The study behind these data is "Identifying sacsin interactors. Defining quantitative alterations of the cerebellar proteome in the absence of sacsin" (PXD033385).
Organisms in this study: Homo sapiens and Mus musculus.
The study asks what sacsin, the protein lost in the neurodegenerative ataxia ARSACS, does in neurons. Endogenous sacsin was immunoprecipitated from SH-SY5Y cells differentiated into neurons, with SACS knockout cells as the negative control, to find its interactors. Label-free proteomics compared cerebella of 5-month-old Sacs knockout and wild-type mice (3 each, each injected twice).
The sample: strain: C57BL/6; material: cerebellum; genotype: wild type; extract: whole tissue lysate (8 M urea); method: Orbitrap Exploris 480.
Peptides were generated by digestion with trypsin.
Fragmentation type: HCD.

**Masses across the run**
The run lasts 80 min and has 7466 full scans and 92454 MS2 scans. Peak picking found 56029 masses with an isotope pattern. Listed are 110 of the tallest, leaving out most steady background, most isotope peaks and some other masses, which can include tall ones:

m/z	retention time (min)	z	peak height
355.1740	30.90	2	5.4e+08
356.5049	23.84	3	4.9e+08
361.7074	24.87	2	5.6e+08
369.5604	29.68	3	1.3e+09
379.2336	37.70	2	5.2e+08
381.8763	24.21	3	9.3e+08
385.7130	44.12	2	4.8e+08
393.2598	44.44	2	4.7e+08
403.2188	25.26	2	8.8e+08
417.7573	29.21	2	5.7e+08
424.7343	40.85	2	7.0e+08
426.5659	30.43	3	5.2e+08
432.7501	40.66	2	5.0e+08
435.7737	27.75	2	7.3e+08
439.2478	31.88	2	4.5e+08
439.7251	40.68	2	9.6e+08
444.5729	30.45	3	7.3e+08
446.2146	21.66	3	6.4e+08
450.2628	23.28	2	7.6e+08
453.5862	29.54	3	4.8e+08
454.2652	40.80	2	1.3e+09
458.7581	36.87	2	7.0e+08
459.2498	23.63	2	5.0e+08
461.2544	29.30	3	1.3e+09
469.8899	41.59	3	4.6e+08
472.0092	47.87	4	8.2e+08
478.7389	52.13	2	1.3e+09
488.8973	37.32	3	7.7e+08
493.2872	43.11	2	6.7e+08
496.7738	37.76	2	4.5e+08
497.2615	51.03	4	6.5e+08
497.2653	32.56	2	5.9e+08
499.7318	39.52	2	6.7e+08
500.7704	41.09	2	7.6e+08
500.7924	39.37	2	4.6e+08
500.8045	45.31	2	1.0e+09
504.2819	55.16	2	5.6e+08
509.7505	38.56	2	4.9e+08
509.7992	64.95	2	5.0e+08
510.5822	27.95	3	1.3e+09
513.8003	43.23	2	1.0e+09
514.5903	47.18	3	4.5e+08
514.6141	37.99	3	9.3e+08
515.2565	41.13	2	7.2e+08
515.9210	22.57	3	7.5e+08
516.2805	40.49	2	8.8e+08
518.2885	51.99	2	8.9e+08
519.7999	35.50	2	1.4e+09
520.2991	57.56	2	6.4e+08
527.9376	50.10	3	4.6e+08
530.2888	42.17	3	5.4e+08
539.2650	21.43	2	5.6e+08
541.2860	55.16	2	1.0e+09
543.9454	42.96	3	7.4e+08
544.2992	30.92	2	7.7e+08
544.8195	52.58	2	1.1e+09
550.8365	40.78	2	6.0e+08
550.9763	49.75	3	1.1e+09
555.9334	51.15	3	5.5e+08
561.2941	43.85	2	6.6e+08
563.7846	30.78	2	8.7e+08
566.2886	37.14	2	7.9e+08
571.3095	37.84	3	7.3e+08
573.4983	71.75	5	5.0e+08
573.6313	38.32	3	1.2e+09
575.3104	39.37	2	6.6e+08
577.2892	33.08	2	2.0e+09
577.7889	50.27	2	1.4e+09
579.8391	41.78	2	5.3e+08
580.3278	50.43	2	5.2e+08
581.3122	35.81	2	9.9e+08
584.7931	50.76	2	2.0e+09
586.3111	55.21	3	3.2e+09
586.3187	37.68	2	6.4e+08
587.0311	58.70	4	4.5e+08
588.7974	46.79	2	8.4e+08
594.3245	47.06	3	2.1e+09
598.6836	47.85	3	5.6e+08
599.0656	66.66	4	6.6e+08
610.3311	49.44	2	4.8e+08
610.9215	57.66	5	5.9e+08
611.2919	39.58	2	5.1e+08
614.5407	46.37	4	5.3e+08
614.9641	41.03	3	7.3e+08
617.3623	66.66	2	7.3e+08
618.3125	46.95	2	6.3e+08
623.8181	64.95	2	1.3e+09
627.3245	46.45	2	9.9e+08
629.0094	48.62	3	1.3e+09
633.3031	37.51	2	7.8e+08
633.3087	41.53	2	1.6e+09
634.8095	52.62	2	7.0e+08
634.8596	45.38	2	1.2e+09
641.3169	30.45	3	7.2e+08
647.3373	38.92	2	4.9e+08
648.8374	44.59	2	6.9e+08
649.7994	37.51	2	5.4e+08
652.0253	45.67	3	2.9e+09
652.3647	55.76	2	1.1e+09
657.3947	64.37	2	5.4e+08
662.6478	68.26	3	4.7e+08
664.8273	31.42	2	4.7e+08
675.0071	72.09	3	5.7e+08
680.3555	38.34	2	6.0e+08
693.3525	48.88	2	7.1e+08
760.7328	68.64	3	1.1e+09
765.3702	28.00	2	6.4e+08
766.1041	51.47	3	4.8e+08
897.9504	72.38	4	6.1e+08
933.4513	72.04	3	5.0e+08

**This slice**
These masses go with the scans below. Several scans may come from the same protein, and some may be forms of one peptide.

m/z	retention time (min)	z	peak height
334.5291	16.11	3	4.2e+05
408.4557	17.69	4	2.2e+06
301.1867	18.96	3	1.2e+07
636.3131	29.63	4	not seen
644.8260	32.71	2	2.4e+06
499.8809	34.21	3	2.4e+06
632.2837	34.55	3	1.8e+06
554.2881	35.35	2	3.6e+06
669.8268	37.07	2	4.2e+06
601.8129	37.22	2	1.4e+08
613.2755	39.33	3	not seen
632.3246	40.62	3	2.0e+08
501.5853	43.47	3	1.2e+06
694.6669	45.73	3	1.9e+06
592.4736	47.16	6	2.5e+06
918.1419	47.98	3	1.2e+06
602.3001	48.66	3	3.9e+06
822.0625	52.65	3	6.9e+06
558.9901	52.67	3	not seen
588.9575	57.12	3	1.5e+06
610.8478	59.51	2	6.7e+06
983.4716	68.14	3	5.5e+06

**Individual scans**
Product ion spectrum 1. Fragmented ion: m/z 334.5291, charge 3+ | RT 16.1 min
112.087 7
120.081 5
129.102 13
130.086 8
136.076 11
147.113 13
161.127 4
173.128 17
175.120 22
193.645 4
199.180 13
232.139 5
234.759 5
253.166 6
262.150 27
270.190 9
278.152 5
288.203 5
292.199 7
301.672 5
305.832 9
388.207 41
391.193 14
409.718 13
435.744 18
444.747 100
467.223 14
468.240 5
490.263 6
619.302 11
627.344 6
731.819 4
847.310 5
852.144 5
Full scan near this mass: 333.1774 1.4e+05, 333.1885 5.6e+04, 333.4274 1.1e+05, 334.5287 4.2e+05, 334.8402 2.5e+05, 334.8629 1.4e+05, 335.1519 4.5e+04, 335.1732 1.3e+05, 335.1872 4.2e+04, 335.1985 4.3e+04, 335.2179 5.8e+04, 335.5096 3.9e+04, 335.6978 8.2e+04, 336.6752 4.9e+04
Leading candidate: LIREVESR
ID confidence: almost certain
From: Nuclear mitotic apparatus protein 1 (Numa1, E9Q7G0)
Assignments:
175.120: y1
262.150: y2
391.193: y3
490.263: y4
619.302: y5
388.207: y6(2+)
444.747: y7(2+)
435.744: y7-H2O(2+)
199.180: a2
270.190: int IR
112.087: immonium R-NH3

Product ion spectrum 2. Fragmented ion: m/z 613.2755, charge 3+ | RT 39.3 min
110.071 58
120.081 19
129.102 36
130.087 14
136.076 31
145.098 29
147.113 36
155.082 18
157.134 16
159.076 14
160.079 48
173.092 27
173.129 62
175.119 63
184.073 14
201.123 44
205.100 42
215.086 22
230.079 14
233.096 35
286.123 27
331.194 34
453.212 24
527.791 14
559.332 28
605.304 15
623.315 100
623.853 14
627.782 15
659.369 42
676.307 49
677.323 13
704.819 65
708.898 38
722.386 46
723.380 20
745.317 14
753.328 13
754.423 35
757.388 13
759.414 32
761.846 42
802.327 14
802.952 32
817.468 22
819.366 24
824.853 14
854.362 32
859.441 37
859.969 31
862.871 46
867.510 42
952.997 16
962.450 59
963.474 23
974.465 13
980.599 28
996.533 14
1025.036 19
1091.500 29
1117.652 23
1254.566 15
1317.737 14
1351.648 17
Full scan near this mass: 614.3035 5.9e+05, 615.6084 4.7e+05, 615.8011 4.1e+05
Leading candidate: ISDNGPYECHVGIYDR
ID confidence: almost certain
From: Immunoglobulin superfamily member 21 (Igsf21, Q7TNR6)
Assignments:
175.119: y1
453.212: y3
623.315: y5
722.386: y6
859.441: y7
962.450: y8
1091.500: y9
1254.566: y10
627.782: y10(2+)
676.307: y11(2+)
704.819: y12(2+)
761.846: y13(2+)
819.366: y14(2+)
862.871: y15(2+)
201.123: b2
605.304: y5-H2O
753.328: y13-NH3(2+)
854.362: y15-NH3(2+)
173.129: a2
155.082: int GP
230.079: int DN
110.071: immonium H
136.076: immonium Y

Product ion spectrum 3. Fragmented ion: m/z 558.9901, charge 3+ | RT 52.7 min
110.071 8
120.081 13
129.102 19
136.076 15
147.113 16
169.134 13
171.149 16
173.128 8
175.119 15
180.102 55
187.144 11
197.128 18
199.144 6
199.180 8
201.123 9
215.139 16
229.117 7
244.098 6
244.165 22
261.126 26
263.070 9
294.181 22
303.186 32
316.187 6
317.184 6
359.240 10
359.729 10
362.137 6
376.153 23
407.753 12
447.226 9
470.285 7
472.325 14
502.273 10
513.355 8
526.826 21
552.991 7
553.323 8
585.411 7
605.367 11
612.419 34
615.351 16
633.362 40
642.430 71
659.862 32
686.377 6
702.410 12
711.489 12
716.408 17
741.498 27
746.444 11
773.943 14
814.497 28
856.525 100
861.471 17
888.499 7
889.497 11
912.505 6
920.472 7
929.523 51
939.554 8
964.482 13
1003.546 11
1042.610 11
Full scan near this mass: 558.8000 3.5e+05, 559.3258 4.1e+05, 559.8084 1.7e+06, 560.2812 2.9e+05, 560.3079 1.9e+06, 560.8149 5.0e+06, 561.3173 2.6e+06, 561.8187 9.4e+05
Leading candidate: LFQRVIGIN(+0.98)ELFPK
ID confidence: less likely
From: Isoform 4 of Protein FAM135A (FAM135A, Q9P2D6-4, Homo sapiens), if the peptide is right
Assignments:
147.113: y1
244.165: y2
633.362: y5
317.184: y5(2+)
861.471: y7
814.497: b7
407.753: b7(2+)
1042.610: b9
716.408: b12(2+)
129.102: y1-H2O
615.351: y5-H2O
552.991: parent-H2O(3+)
553.323: parent-NH3(3+)
120.081: immonium F

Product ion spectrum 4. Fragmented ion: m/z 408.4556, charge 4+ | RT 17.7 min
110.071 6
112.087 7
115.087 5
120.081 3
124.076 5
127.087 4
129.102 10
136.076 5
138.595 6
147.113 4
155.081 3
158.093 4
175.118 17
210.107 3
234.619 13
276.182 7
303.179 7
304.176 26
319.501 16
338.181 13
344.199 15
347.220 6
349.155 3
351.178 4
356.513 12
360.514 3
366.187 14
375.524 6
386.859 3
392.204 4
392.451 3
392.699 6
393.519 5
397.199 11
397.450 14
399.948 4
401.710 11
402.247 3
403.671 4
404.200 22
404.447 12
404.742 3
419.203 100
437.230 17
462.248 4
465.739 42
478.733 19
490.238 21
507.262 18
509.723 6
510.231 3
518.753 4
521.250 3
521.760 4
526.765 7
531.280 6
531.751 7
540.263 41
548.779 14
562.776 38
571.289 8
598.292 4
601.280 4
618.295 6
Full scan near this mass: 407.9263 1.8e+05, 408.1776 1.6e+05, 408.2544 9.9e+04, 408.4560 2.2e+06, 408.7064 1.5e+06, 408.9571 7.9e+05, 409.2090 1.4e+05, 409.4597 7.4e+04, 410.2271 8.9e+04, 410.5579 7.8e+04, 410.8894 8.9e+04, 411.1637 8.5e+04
Leading candidate: RFDAQT(-18.01)GADREVQR
ID confidence: highly likely
From: 26S proteasome regulatory subunit 6B (Psmc4, P54775)
Assignments:
175.118: y1
303.179: y2
402.247: y3
531.280: y4
344.199: y5(2+)
401.710: y6(2+)
437.230: y7(2+)
465.739: y8(2+)
507.262: y9(2+)
571.289: y10(2+)
304.176: b2
419.203: b3
210.107: b3(2+)
490.238: b4
618.295: b5
351.178: b6(2+)
158.093: y1-NH3
562.776: y10-NH3(2+)
598.292: y11-NH3(2+)
601.280: b5-NH3
276.182: a2
462.248: a4
404.200: parent-NH3(4+)
112.087: immonium R-NH3
120.081: immonium F
404.447: parent-NH3(4+) isotope

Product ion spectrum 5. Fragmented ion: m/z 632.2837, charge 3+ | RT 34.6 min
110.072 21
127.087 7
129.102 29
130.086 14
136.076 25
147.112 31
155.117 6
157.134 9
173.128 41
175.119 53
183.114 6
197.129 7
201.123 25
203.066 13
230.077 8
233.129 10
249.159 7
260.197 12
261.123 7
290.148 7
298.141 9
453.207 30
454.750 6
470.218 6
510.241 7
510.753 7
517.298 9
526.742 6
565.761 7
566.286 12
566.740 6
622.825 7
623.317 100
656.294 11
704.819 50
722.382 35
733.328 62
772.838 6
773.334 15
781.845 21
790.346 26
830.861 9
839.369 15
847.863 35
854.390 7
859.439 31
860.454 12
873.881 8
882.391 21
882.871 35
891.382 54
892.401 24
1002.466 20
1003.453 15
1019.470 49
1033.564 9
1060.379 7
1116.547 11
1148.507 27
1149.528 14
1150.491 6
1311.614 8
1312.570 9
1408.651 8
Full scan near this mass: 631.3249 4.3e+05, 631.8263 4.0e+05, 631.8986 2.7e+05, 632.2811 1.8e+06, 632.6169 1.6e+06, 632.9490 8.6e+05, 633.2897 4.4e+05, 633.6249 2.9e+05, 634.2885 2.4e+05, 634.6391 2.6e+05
Relative to scan 2, this peptide measures about 57.02 Da heavier. The peaks in common include scan 2's b2, y1, y3, y5, y6 and y7. Shifted by that mass, divided by the ion's charge: scan 2's y8 to 1019.470, y9 to 1148.507, y10(2+) to 656.294, y11(2+) to 704.819, y12(2+) to 733.328.
Leading candidate: ISDNGPYEC(+57.02)HVGIYDR
ID confidence: almost certain
From: Immunoglobulin superfamily member 21 (Igsf21, Q7TNR6)
Assignments:
175.119: y1
290.148: y2
453.207: y3
566.286: y4
623.317: y5
722.382: y6
859.439: y7
1019.470: y8
510.241: y8(2+)
1148.507: y9
656.294: y10(2+)
704.819: y11(2+)
733.328: y12(2+)
790.346: y13(2+)
847.863: y14(2+)
891.382: y15(2+)
201.123: b2
565.761: y9-H2O(2+)
781.845: y13-NH3(2+)
882.871: y15-NH3(2+)
183.114: b2-H2O
298.141: b3-H2O
173.128: a2
203.066: int SD
230.077: int DN
233.129: int PY-CO
261.123: int PY
110.072: immonium H
136.076: immonium Y

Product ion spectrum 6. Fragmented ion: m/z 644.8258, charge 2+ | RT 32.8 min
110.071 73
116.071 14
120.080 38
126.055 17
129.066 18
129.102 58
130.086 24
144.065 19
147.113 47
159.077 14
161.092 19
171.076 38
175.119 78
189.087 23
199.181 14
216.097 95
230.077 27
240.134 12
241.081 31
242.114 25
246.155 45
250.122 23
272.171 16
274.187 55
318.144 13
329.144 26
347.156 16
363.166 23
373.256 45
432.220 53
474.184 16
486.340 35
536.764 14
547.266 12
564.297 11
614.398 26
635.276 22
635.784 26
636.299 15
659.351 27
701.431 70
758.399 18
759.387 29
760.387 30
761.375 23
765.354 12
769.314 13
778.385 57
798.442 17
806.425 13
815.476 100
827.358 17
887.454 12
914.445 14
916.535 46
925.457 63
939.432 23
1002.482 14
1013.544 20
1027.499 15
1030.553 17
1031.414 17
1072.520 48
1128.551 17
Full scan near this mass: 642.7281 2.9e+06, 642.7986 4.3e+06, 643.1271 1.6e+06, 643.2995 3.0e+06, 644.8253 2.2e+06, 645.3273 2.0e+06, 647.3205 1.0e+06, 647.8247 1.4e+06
Leading candidate: (+42.01)-TDNTNSQLVVR
ID confidence: almost certain
From: Rho guanine nucleotide exchange factor 7 (Arhgef7, Q9ES28)
Assignments:
175.119: y1
274.187: y2
373.256: y3
486.340: y4
614.398: y5
701.431: y6
815.476: y7
144.065: b1
474.184: b4
798.442: y7-NH3
1013.544: y9-NH3
564.297: y10-H2O(2+)
241.081: b2-H2O
116.071: a1

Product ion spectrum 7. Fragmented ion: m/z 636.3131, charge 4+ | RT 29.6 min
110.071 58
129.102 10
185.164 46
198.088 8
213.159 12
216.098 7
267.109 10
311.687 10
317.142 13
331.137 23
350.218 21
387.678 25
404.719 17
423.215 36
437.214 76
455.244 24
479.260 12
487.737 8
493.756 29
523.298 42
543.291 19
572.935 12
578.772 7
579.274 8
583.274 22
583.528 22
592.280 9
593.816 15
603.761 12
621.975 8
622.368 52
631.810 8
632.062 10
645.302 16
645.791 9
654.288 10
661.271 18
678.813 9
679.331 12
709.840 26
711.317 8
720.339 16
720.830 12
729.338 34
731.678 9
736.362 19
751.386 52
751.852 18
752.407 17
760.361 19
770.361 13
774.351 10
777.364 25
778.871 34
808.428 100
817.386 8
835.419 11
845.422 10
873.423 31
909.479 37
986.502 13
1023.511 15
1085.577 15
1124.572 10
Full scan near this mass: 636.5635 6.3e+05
Leading candidate: VLHEAEGHIVTCETNTGEVYRGK
ID confidence: almost certain
From: Small nuclear ribonucleoprotein Sm D3 (Snrpd3, P62320)
Assignments:
523.298: y4
622.368: y5
311.687: y5(2+)
808.428: y7
404.719: y7(2+)
909.479: y8
455.244: y8(2+)
1023.511: y9
1124.572: y10
678.813: y12(2+)
729.338: y13(2+)
778.871: y14(2+)
835.419: y15(2+)
621.975: y17(3+)
731.678: y20(3+)
777.364: y21(3+)
583.274: y21(4+)
213.159: b2
350.218: b3
479.260: b4
736.362: b7
873.423: b8
437.214: b8(2+)
986.502: b9
493.756: b9(2+)
1085.577: b10
543.291: b10(2+)
593.816: b11(2+)
709.840: b13(2+)
760.361: b14(2+)
817.386: b15(2+)
129.102: y1-H2O
720.339: y13-H2O(2+)
720.830: y13-NH3(2+)
770.361: y14-NH3(2+)
185.164: a2
845.422: a8
631.810: parent-H2O(4+)
632.062: parent-NH3(4+)
198.088: int TN-H2O
216.098: int TN
267.109: int HE
110.071: immonium H
583.528: y21(4+) isotope

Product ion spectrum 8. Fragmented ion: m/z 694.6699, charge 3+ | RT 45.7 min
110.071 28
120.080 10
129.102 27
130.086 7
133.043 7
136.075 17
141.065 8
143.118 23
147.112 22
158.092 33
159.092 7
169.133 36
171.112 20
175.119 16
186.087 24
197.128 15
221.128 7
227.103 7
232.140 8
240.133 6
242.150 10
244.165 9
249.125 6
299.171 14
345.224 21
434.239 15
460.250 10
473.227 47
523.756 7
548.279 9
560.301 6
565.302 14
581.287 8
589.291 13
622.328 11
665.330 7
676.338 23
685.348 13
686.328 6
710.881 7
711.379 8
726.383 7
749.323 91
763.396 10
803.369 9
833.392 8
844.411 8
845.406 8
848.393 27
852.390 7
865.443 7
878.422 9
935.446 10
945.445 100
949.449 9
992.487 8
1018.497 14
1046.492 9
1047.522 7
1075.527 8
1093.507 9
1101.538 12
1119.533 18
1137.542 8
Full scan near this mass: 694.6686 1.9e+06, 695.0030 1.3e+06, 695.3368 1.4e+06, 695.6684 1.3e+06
Leading candidate: NALVS(+27.99)HLDGTTPVC(+57.02)EDIGR
ID confidence: about even
Next best: NALVSHLDGT(+27.99)TPVC(+57.02)EDIGR [less likely]
The doubt is over which residue is modified.
From: Cytochrome b-c1 complex subunit 1, mitochondrial (Uqcrc1, Q9CZ13), if the peptide is right
Assignments (top candidate):
175.119: y1
232.140: y2
345.224: y3
460.250: y4
589.291: y5
749.323: y6
848.393: y7
945.445: y8
473.227: y8(2+)
1046.492: y9
523.756: y9(2+)
186.087: b2
299.171: b3
935.446: b9
1137.542: b11
1018.497: b10-H2O
1119.533: b11-H2O
803.369: b15-NH3(2+)
158.092: a2
143.118: int IG-CO
169.133: int PV-CO
171.112: int IG
197.128: int PV
110.071: immonium H
133.043: immonium C(cam)

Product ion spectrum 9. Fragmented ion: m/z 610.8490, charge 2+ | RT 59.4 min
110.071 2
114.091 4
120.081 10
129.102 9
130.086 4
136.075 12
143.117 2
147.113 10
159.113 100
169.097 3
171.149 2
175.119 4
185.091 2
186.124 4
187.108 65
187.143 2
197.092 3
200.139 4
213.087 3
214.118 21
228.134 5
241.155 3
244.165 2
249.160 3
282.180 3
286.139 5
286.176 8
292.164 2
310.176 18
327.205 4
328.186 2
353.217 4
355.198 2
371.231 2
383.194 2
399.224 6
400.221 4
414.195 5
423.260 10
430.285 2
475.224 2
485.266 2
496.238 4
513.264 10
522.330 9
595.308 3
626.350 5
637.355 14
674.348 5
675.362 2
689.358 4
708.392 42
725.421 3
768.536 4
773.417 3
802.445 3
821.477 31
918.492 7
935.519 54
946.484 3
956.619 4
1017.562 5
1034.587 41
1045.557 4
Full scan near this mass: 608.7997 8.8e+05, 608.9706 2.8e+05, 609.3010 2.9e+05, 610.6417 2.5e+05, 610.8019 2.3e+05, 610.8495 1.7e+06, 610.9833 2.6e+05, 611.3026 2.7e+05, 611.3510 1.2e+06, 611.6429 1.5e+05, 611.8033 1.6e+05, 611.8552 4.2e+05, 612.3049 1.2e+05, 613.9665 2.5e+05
Leading candidate: SVVNLADVIYK
ID confidence: almost certain
From: Disintegrin and metalloproteinase domain-containing protein 11 (Adam11, Q9R1V4)
Assignments:
147.113: y1
310.176: y2
423.260: y3
522.330: y4
637.355: y5
708.392: y6
821.477: y7
935.519: y8
1034.587: y9
187.108: b2
286.176: b3
400.221: b4
129.102: y1-H2O
130.086: y1-NH3
292.164: y2-H2O
918.492: y8-NH3
1017.562: y9-NH3
169.097: b2-H2O
383.194: b4-NH3
159.113: a2
186.124: int VN-CO
200.139: int NL-CO
214.118: int VN
228.134: int NL
286.139: int ADV
327.205: int VNL
328.186: int DVI
399.224: int LADV
414.195: int NLAD
136.075: immonium Y

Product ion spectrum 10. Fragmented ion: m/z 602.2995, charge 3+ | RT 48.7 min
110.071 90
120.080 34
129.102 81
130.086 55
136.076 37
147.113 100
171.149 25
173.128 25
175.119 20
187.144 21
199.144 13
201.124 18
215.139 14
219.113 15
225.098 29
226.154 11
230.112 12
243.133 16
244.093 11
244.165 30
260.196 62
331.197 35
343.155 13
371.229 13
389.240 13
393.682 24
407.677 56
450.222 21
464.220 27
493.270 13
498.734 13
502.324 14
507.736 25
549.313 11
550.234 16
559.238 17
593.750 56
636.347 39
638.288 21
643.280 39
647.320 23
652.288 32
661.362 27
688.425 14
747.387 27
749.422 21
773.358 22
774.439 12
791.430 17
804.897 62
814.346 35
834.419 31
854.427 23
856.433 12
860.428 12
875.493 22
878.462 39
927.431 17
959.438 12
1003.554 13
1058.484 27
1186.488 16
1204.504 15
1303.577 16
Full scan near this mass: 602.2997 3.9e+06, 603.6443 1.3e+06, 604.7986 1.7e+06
Leading candidate: HFRDEELSCSVLELK
ID confidence: almost certain
From: Serine protease inhibitor A3K (Serpina3k, P07759) (or a close relative)
Assignments:
147.113: y1
260.196: y2
389.240: y3
502.324: y4
688.425: y6
791.430: y7
878.462: y8
834.419: y14(2+)
343.155: b5(2+)
814.346: b6
407.677: b6(2+)
927.431: b7
464.220: b7(2+)
507.736: b8(2+)
559.238: b9(2+)
1204.504: b10
1303.577: b11
652.288: b11(2+)
773.358: b13(2+)
129.102: y1-H2O
130.086: y1-NH3
371.229: y3-H2O
498.734: b8-H2O(2+)
550.234: b9-H2O(2+)
1186.488: b10-H2O
593.750: b10-H2O(2+)
643.280: b11-H2O(2+)
173.128: int LS-CO
201.124: int LS
215.139: int EL-CO
243.133: int EL
110.071: immonium H
120.080: immonium F

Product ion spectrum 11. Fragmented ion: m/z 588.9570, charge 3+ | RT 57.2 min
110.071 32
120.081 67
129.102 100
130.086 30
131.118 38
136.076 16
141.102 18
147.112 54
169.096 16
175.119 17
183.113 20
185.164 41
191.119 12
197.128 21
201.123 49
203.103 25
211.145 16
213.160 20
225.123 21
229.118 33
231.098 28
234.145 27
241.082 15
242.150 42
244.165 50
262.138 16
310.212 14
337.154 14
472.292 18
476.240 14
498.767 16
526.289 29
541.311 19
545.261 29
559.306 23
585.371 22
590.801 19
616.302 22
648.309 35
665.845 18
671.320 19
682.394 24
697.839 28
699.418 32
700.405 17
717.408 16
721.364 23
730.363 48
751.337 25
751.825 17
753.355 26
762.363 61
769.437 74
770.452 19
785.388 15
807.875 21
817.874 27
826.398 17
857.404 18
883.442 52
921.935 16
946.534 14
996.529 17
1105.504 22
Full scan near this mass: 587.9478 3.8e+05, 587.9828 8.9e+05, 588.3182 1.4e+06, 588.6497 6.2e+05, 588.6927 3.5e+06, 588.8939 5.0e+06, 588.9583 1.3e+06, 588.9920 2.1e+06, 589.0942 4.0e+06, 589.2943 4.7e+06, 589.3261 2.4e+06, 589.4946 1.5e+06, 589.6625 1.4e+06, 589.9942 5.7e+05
Leading candidate: IQEVDAQM(+15.99)LRDICSK
ID confidence: almost certain
From: Cytochrome b-c1 complex subunit 1, mitochondrial (Uqcrc1, Q9CZ13)
Assignments:
147.112: y1
234.145: y2
337.154: y3
721.364: y6
590.801: y10(2+)
648.309: y11(2+)
697.839: y12(2+)
762.363: y13(2+)
826.398: y14(2+)
242.150: b2
129.102: y1-H2O
130.086: y1-NH3
665.845: y12-CH4SO(2+)
730.363: y13-CH4SO(2+)
753.355: y13-H2O(2+)
817.874: y14-NH3(2+)
225.123: b2-NH3

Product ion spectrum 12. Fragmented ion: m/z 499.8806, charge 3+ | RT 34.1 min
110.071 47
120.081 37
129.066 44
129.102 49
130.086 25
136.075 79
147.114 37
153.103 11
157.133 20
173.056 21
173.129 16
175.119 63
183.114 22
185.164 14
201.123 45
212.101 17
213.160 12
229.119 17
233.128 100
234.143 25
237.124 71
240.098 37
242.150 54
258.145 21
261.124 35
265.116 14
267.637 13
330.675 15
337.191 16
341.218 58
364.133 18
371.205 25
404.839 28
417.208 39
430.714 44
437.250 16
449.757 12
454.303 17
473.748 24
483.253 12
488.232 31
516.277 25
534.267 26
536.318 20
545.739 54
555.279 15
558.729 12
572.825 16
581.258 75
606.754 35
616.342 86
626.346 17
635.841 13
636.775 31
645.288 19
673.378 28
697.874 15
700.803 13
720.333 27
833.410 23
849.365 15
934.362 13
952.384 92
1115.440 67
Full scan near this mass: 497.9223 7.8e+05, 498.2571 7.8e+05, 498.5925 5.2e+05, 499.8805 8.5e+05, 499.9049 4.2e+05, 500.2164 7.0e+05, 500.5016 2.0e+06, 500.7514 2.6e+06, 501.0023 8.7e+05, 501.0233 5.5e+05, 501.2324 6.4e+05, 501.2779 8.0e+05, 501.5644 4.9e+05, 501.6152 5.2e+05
Leading candidate: DGLPYCEADYHSK
ID confidence: almost certain
From: Actin-binding LIM protein 2 (Ablim2, Q8BL65)
Assignments:
147.114: y1
234.143: y2
371.205: y3
534.267: y4
267.637: y4(2+)
720.333: y6
849.365: y7
952.384: y8
1115.440: y9
606.754: y10(2+)
404.839: y10(3+)
173.056: b2
129.102: y1-H2O
130.086: y1-NH3
934.362: y8-H2O
258.145: a3
364.133: int PYC
110.071: immonium H
136.075: immonium Y

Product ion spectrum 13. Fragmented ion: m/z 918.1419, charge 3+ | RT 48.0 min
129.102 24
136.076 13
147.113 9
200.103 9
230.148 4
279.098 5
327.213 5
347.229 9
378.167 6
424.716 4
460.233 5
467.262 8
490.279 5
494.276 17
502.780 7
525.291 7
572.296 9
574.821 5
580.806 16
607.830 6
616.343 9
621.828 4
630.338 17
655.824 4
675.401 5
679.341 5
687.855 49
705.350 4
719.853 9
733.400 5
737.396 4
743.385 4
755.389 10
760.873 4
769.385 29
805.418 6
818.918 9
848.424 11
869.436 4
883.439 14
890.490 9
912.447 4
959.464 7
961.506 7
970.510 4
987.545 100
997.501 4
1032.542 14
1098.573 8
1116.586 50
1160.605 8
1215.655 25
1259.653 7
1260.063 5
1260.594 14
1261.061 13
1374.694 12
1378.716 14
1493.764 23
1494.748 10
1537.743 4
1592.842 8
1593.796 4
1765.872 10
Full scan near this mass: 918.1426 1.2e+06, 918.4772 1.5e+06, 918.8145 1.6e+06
Leading candidate: RGIYKDDIAQVDYVEPSQNTISLK
ID confidence: almost certain
From: Transcription elongation factor SPT5 (Supt5h, O55201)
Assignments:
147.113: y1
347.229: y3
675.401: y6
890.490: y8
987.545: y9
494.276: y9(2+)
1116.586: y10
1215.655: y11
1378.716: y12
327.213: b3
490.279: b4
733.400: b6
848.424: b7
424.716: b7(2+)
961.506: b8
1032.542: b9
1160.605: b10
580.806: b10(2+)
630.338: b11(2+)
1374.694: b12
687.855: b12(2+)
1537.743: b13
769.385: b13(2+)
818.918: b14(2+)
1765.872: b15
883.439: b15(2+)
129.102: y1-H2O
970.510: y9-NH3
1098.573: y10-H2O
572.296: b10-NH3(2+)
621.828: b11-NH3(2+)
679.341: b12-NH3(2+)
760.873: b13-NH3(2+)
200.103: int AQ
279.098: int DY
378.167: int VDY
136.076: immonium Y

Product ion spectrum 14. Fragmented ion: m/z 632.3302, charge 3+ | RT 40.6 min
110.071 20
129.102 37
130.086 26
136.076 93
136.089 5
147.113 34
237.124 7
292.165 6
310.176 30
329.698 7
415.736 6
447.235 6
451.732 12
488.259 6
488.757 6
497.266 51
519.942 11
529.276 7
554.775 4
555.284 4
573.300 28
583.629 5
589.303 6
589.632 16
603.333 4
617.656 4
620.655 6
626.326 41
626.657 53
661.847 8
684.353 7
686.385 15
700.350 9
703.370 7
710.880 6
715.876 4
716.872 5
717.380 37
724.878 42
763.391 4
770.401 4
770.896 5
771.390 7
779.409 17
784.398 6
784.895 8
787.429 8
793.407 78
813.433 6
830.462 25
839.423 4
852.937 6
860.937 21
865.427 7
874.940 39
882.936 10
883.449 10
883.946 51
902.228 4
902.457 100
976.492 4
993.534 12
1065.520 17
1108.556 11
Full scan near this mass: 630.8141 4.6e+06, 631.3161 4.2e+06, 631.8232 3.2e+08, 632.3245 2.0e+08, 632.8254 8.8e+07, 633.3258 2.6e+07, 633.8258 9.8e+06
Leading candidate: LSRTDLTDYLNRHYK
ID confidence: almost certain
From: Cytochrome b-c1 complex subunit 1, mitochondrial (Uqcrc1, Q9CZ13)
Assignments:
147.113: y1
310.176: y2
447.235: y3
603.333: y4
717.380: y5
830.462: y6
415.736: y6(2+)
993.534: y7
497.266: y7(2+)
1108.556: y8
554.775: y8(2+)
661.847: y10(2+)
573.300: b5
686.385: b6
787.429: b7
902.457: b8
451.732: b8(2+)
1065.520: b9
724.878: b12(2+)
793.407: b13(2+)
874.940: b14(2+)
129.102: y1-H2O
130.086: y1-NH3
292.165: y2-H2O
700.350: y5-NH3
813.433: y6-NH3
976.492: y7-NH3
488.757: y7-NH3(2+)
839.423: y13-NH3(2+)
882.936: y14-NH3(2+)
555.284: b5-H2O
770.401: b7-NH3
715.876: b12-H2O(2+)
784.398: b13-H2O(2+)
784.895: b13-NH3(2+)
626.326: parent-H2O(3+)
626.657: parent-NH3(3+)
110.071: immonium H
136.076: immonium Y

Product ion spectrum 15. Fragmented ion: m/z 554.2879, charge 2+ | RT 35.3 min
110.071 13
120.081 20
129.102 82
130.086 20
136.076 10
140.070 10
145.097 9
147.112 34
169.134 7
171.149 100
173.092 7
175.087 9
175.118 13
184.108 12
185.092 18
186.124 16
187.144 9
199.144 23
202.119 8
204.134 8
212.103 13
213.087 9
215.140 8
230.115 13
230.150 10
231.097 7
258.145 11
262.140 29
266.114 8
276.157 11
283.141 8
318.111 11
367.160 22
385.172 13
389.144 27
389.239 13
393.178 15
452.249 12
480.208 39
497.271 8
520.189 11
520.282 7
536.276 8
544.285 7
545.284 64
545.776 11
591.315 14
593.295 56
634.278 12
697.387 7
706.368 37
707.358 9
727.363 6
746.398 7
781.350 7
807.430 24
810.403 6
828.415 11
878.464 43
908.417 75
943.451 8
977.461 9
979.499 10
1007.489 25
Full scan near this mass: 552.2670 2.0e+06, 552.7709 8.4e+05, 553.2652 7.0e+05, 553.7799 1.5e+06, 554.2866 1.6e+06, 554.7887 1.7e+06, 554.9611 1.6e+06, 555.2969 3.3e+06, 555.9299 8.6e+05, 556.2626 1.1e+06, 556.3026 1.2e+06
Leading candidate: QTATILSMDK
ID confidence: almost certain
From: GTP-binding protein 1 (Gtpbp1, O08582)
Assignments:
147.112: y1
262.140: y2
393.178: y3
480.208: y4
593.295: y5
706.368: y6
807.430: y7
878.464: y8
979.499: y9
230.115: b2
129.102: y1-H2O
130.086: y1-NH3
212.103: b2-H2O
213.087: b2-NH3
283.141: b3-H2O
385.172: b4-NH3
497.271: b5-H2O
697.387: b7-H2O
828.415: b8-H2O
943.451: b9-H2O
202.119: a2
545.284: parent-H2O(2+)
545.776: parent-NH3(2+)
145.097: int TA-CO
173.092: int TA
187.144: int TI-CO
215.140: int TI

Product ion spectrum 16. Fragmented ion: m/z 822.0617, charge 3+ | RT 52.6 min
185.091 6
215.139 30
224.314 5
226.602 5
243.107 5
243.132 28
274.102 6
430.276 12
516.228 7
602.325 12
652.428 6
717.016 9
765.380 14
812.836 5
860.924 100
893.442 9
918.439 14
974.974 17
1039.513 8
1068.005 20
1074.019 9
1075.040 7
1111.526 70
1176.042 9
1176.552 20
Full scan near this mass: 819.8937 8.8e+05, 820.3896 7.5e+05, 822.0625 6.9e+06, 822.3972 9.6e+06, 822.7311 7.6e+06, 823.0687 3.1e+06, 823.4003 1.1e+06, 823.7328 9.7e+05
Leading candidate: IESGELDPERMGSGIQYGDAALR
ID confidence: almost certain
From: Ras-related protein Rab-4A (Rab4a, P56371)
Assignments:
430.276: y4
602.325: y6
765.380: y7
893.442: y8
860.924: y16(2+)
918.439: y17(2+)
974.974: y18(2+)
1039.513: y19(2+)
1068.005: y20(2+)
1111.526: y21(2+)
1176.042: y22(2+)
243.132: b2
516.228: b5
215.139: a2
274.102: int ESG
1176.552: y22(2+) isotope

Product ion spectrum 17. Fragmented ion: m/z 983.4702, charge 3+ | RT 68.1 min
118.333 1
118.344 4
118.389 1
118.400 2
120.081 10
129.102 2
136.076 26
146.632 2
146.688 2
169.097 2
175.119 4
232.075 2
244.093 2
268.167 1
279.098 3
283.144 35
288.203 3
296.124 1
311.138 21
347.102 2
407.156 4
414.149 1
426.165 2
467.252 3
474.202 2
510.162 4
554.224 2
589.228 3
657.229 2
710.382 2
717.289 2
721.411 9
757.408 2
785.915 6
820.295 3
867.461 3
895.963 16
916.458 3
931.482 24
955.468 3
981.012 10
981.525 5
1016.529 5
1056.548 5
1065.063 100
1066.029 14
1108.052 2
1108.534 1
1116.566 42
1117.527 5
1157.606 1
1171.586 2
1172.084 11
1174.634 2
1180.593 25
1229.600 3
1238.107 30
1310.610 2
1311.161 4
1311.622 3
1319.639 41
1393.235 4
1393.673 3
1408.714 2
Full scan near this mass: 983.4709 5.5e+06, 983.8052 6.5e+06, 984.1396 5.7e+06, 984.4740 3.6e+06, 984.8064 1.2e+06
Leading candidate: YFYDQCPAVAGYGPIEQLPDYNRIR
ID confidence: almost certain
From: Cytochrome b-c1 complex subunit 1, mitochondrial (Uqcrc1, Q9CZ13)
Assignments:
175.119: y1
288.203: y2
721.411: y5
467.252: y7(2+)
1174.634: y9
757.408: y12(2+)
785.915: y13(2+)
895.963: y15(2+)
931.482: y16(2+)
981.012: y17(2+)
1016.529: y18(2+)
1065.063: y19(2+)
1116.566: y20(2+)
1180.593: y21(2+)
1238.107: y22(2+)
1319.639: y23(2+)
311.138: b2
474.202: b3
589.228: b4
717.289: b5
820.295: b6
916.458: y7-NH3
1157.606: y9-NH3
1056.548: y19-NH3(2+)
1108.052: y20-NH3(2+)
1171.586: y21-H2O(2+)
1172.084: y21-NH3(2+)
1229.600: y22-NH3(2+)
283.144: a2
169.097: int PA
232.075: int QC
244.093: int DQ
268.167: int PAV
279.098: int YD
347.102: int DQC
407.156: int YDQ
426.165: int FYD
510.162: int YDQC
554.224: int FYDQ
120.081: immonium F
136.076: immonium Y

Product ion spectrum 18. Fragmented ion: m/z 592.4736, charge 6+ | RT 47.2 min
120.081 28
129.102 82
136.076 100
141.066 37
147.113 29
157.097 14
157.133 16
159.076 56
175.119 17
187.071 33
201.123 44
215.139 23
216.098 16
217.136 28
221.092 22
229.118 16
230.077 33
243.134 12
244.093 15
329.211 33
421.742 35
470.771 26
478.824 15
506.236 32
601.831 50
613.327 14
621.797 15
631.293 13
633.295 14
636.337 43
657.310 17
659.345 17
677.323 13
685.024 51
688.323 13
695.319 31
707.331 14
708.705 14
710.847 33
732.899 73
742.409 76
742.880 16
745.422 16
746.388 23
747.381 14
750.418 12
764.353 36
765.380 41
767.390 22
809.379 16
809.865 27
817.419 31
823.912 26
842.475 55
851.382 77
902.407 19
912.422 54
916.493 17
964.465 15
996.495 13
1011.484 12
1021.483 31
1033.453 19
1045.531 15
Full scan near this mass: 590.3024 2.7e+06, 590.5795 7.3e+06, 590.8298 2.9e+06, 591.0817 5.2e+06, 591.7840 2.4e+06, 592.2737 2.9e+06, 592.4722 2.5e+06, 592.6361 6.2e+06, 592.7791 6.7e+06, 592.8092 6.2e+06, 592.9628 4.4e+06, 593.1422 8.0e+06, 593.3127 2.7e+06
Leading candidate: MLQALEREPMNLASQMNKPGIQEPADKPTRR
ID confidence: highly likely
From: Protein SCAI (Scai, Q8C8N2)
Assignments:
175.119: y1
329.211: y5(2+)
470.771: y8(2+)
732.899: y13(2+)
613.327: y16(3+)
685.024: y18(3+)
708.705: y19(3+)
746.388: y20(3+)
747.381: b20(3+)
217.136: a2

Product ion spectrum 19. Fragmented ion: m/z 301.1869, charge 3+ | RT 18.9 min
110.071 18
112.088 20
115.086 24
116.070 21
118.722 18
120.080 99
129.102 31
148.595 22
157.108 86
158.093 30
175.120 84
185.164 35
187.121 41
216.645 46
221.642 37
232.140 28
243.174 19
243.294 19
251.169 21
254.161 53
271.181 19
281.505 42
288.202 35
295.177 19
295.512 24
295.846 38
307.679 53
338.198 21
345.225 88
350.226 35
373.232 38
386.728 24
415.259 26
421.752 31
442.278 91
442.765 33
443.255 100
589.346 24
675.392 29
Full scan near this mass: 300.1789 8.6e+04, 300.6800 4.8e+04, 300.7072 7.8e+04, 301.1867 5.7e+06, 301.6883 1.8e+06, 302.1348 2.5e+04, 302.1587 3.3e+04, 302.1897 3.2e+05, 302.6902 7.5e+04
Leading candidate: RRFPGLR
ID confidence: almost certain
From: Diacylglycerol kinase zeta (Dgkz, Q80UP3)
Assignments:
175.120: y1
288.202: y2
345.225: y3
442.278: y4
221.642: y4(2+)
589.346: y5
295.177: y5(2+)
373.232: y6(2+)
157.108: b2(2+)
307.679: b5(2+)
158.093: y1-NH3
271.181: y2-NH3
148.595: b2-NH3(2+)
443.255: b3-NH3
295.512: parent-NH3(3+)
112.088: immonium R-NH3
120.080: immonium F

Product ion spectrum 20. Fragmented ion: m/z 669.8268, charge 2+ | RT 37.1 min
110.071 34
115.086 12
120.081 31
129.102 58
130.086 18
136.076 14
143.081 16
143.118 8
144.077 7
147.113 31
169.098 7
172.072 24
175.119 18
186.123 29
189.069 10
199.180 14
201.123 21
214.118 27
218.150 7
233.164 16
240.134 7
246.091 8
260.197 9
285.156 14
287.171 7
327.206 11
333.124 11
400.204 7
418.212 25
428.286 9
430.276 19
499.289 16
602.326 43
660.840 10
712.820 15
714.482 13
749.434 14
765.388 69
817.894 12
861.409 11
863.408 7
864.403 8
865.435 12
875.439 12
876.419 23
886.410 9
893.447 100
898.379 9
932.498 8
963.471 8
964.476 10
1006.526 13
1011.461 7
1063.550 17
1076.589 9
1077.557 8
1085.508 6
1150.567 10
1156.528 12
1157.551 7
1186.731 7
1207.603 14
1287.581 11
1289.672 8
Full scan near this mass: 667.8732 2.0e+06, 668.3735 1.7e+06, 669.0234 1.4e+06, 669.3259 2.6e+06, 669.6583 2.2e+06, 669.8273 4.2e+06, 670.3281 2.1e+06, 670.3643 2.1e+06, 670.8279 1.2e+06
Against scan 16, this peptide measures about 1125.52 Da lighter. Recurring here: that scan's y4, y6, y7 and y8.
Leading candidate: MGSGIQYGDAALR
ID confidence: almost certain
From: Ras-related protein Rab-4A (Rab4a, P56371)
Assignments:
175.119: y1
430.276: y4
602.326: y6
765.388: y7
893.447: y8
1006.526: y9
1063.550: y10
1207.603: y12
189.069: b2
333.124: b4
875.439: y8-H2O
876.419: y8-NH3
136.076: immonium Y

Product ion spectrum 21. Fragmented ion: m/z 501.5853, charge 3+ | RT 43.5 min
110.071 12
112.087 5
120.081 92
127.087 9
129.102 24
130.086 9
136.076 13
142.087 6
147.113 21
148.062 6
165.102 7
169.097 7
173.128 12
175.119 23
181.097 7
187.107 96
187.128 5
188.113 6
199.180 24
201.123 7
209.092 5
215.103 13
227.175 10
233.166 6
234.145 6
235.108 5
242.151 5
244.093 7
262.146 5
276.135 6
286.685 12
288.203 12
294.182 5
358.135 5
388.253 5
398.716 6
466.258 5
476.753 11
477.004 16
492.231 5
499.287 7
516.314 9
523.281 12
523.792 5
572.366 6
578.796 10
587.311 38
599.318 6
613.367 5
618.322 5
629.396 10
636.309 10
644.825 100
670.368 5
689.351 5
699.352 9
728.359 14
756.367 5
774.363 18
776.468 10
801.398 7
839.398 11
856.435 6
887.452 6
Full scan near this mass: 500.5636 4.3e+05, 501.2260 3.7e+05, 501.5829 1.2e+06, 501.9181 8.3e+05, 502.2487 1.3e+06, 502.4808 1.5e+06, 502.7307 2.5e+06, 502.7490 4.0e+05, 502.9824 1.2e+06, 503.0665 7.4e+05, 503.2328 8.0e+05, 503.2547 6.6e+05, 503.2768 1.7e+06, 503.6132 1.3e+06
Leading candidate: DVDQNLMDRLQR
ID confidence: almost certain
From: Laminin subunit gamma-1 (Lamc1, P02468)
Assignments:
175.119: y1
572.366: y4
286.685: y4(2+)
466.258: y7(2+)
523.281: y8(2+)
587.311: y9(2+)
644.825: y10(2+)
215.103: b2
670.368: y5-NH3
801.398: y6-NH3
578.796: y9-NH3(2+)
636.309: y10-NH3(2+)
187.107: a2
358.135: int DQN
112.087: immonium R-NH3
188.113: a2 isotope

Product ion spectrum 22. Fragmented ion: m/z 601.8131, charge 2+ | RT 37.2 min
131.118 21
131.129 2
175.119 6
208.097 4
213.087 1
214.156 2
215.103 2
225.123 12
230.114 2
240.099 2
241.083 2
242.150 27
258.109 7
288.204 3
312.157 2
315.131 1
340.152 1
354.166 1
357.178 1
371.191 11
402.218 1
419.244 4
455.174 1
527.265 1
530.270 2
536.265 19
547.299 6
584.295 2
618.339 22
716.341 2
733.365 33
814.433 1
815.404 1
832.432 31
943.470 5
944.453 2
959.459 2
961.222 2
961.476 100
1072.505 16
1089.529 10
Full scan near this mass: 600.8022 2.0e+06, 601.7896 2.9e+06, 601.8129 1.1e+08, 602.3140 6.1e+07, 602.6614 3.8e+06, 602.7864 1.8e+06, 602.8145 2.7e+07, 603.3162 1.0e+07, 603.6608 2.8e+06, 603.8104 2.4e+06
Leading candidate: IQEVDAQMLR
ID confidence: almost certain
From: Cytochrome b-c1 complex subunit 1, mitochondrial (Uqcrc1, Q9CZ13)
Assignments:
175.119: y1
288.204: y2
419.244: y3
547.299: y4
618.339: y5
733.365: y6
832.432: y7
961.476: y8
1089.529: y9
242.150: b2
371.191: b3
402.218: y3-NH3
530.270: y4-NH3
716.341: y6-NH3
815.404: y7-NH3
943.470: y8-H2O
944.453: y8-NH3
1072.505: y9-NH3
536.265: y9-H2O(2+)
225.123: b2-NH3
354.166: b3-NH3
214.156: a2
215.103: int VD
230.114: int QE-CO
240.099: int QE-H2O
258.109: int QE
315.131: int DAQ
357.178: int QEV

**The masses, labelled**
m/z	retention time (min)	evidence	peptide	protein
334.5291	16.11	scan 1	LIREVESR	Numa1
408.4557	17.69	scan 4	RFDAQT(-18.01)GADREVQR	Psmc4
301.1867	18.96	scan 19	RRFPGLR	Dgkz
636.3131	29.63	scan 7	VLHEAEGHIVTCETNTGEVYRGK	Snrpd3
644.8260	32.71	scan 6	(+42.01)-TDNTNSQLVVR	Arhgef7
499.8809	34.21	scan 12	DGLPYCEADYHSK	Ablim2
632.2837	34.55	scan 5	ISDNGPYEC(+57.02)HVGIYDR	Igsf21
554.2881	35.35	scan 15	QTATILSMDK	Gtpbp1
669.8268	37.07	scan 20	MGSGIQYGDAALR	Rab4a
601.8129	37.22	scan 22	IQEVDAQMLR	Uqcrc1
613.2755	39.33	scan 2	ISDNGPYECHVGIYDR	Igsf21
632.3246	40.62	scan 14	LSRTDLTDYLNRHYK	Uqcrc1
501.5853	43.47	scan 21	DVDQNLMDRLQR	Lamc1
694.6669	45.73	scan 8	NALVS(+27.99)HLDGTTPVC(+57.02)EDIGR (uncertain)	Uqcrc1, if the peptide is right
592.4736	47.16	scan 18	MLQALEREPMNLASQMNKPGIQEPADKPTRR	Scai
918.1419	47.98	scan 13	RGIYKDDIAQVDYVEPSQNTISLK	Supt5h
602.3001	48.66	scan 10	HFRDEELSCSVLELK	Serpina3k (or a close relative)
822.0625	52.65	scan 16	IESGELDPERMGSGIQYGDAALR	Rab4a
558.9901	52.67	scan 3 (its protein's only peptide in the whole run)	LFQRVIGIN(+0.98)ELFPK (only a guess)	FAM135A, if the peptide is right (rests on one peptide)
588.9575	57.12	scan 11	IQEVDAQM(+15.99)LRDICSK	Uqcrc1
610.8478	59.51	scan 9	SVVNLADVIYK	Adam11
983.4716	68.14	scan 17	YFYDQCPAVAGYGPIEQLPDYNRIR	Uqcrc1

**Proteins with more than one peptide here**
- Scans 11, 14, 17 and 22: 4 peptides of Cytochrome b-c1 complex subunit 1, mitochondrial (Uqcrc1, Q9CZ13). These scans cover residues 211-225 and 433-472 of its 480 residues. Scan 8 may belong here too.
- Scans 16 and 20: 2 peptides of Ras-related protein Rab-4A (Rab4a, P56371). These scans cover residues 178-200 of its 218 residues.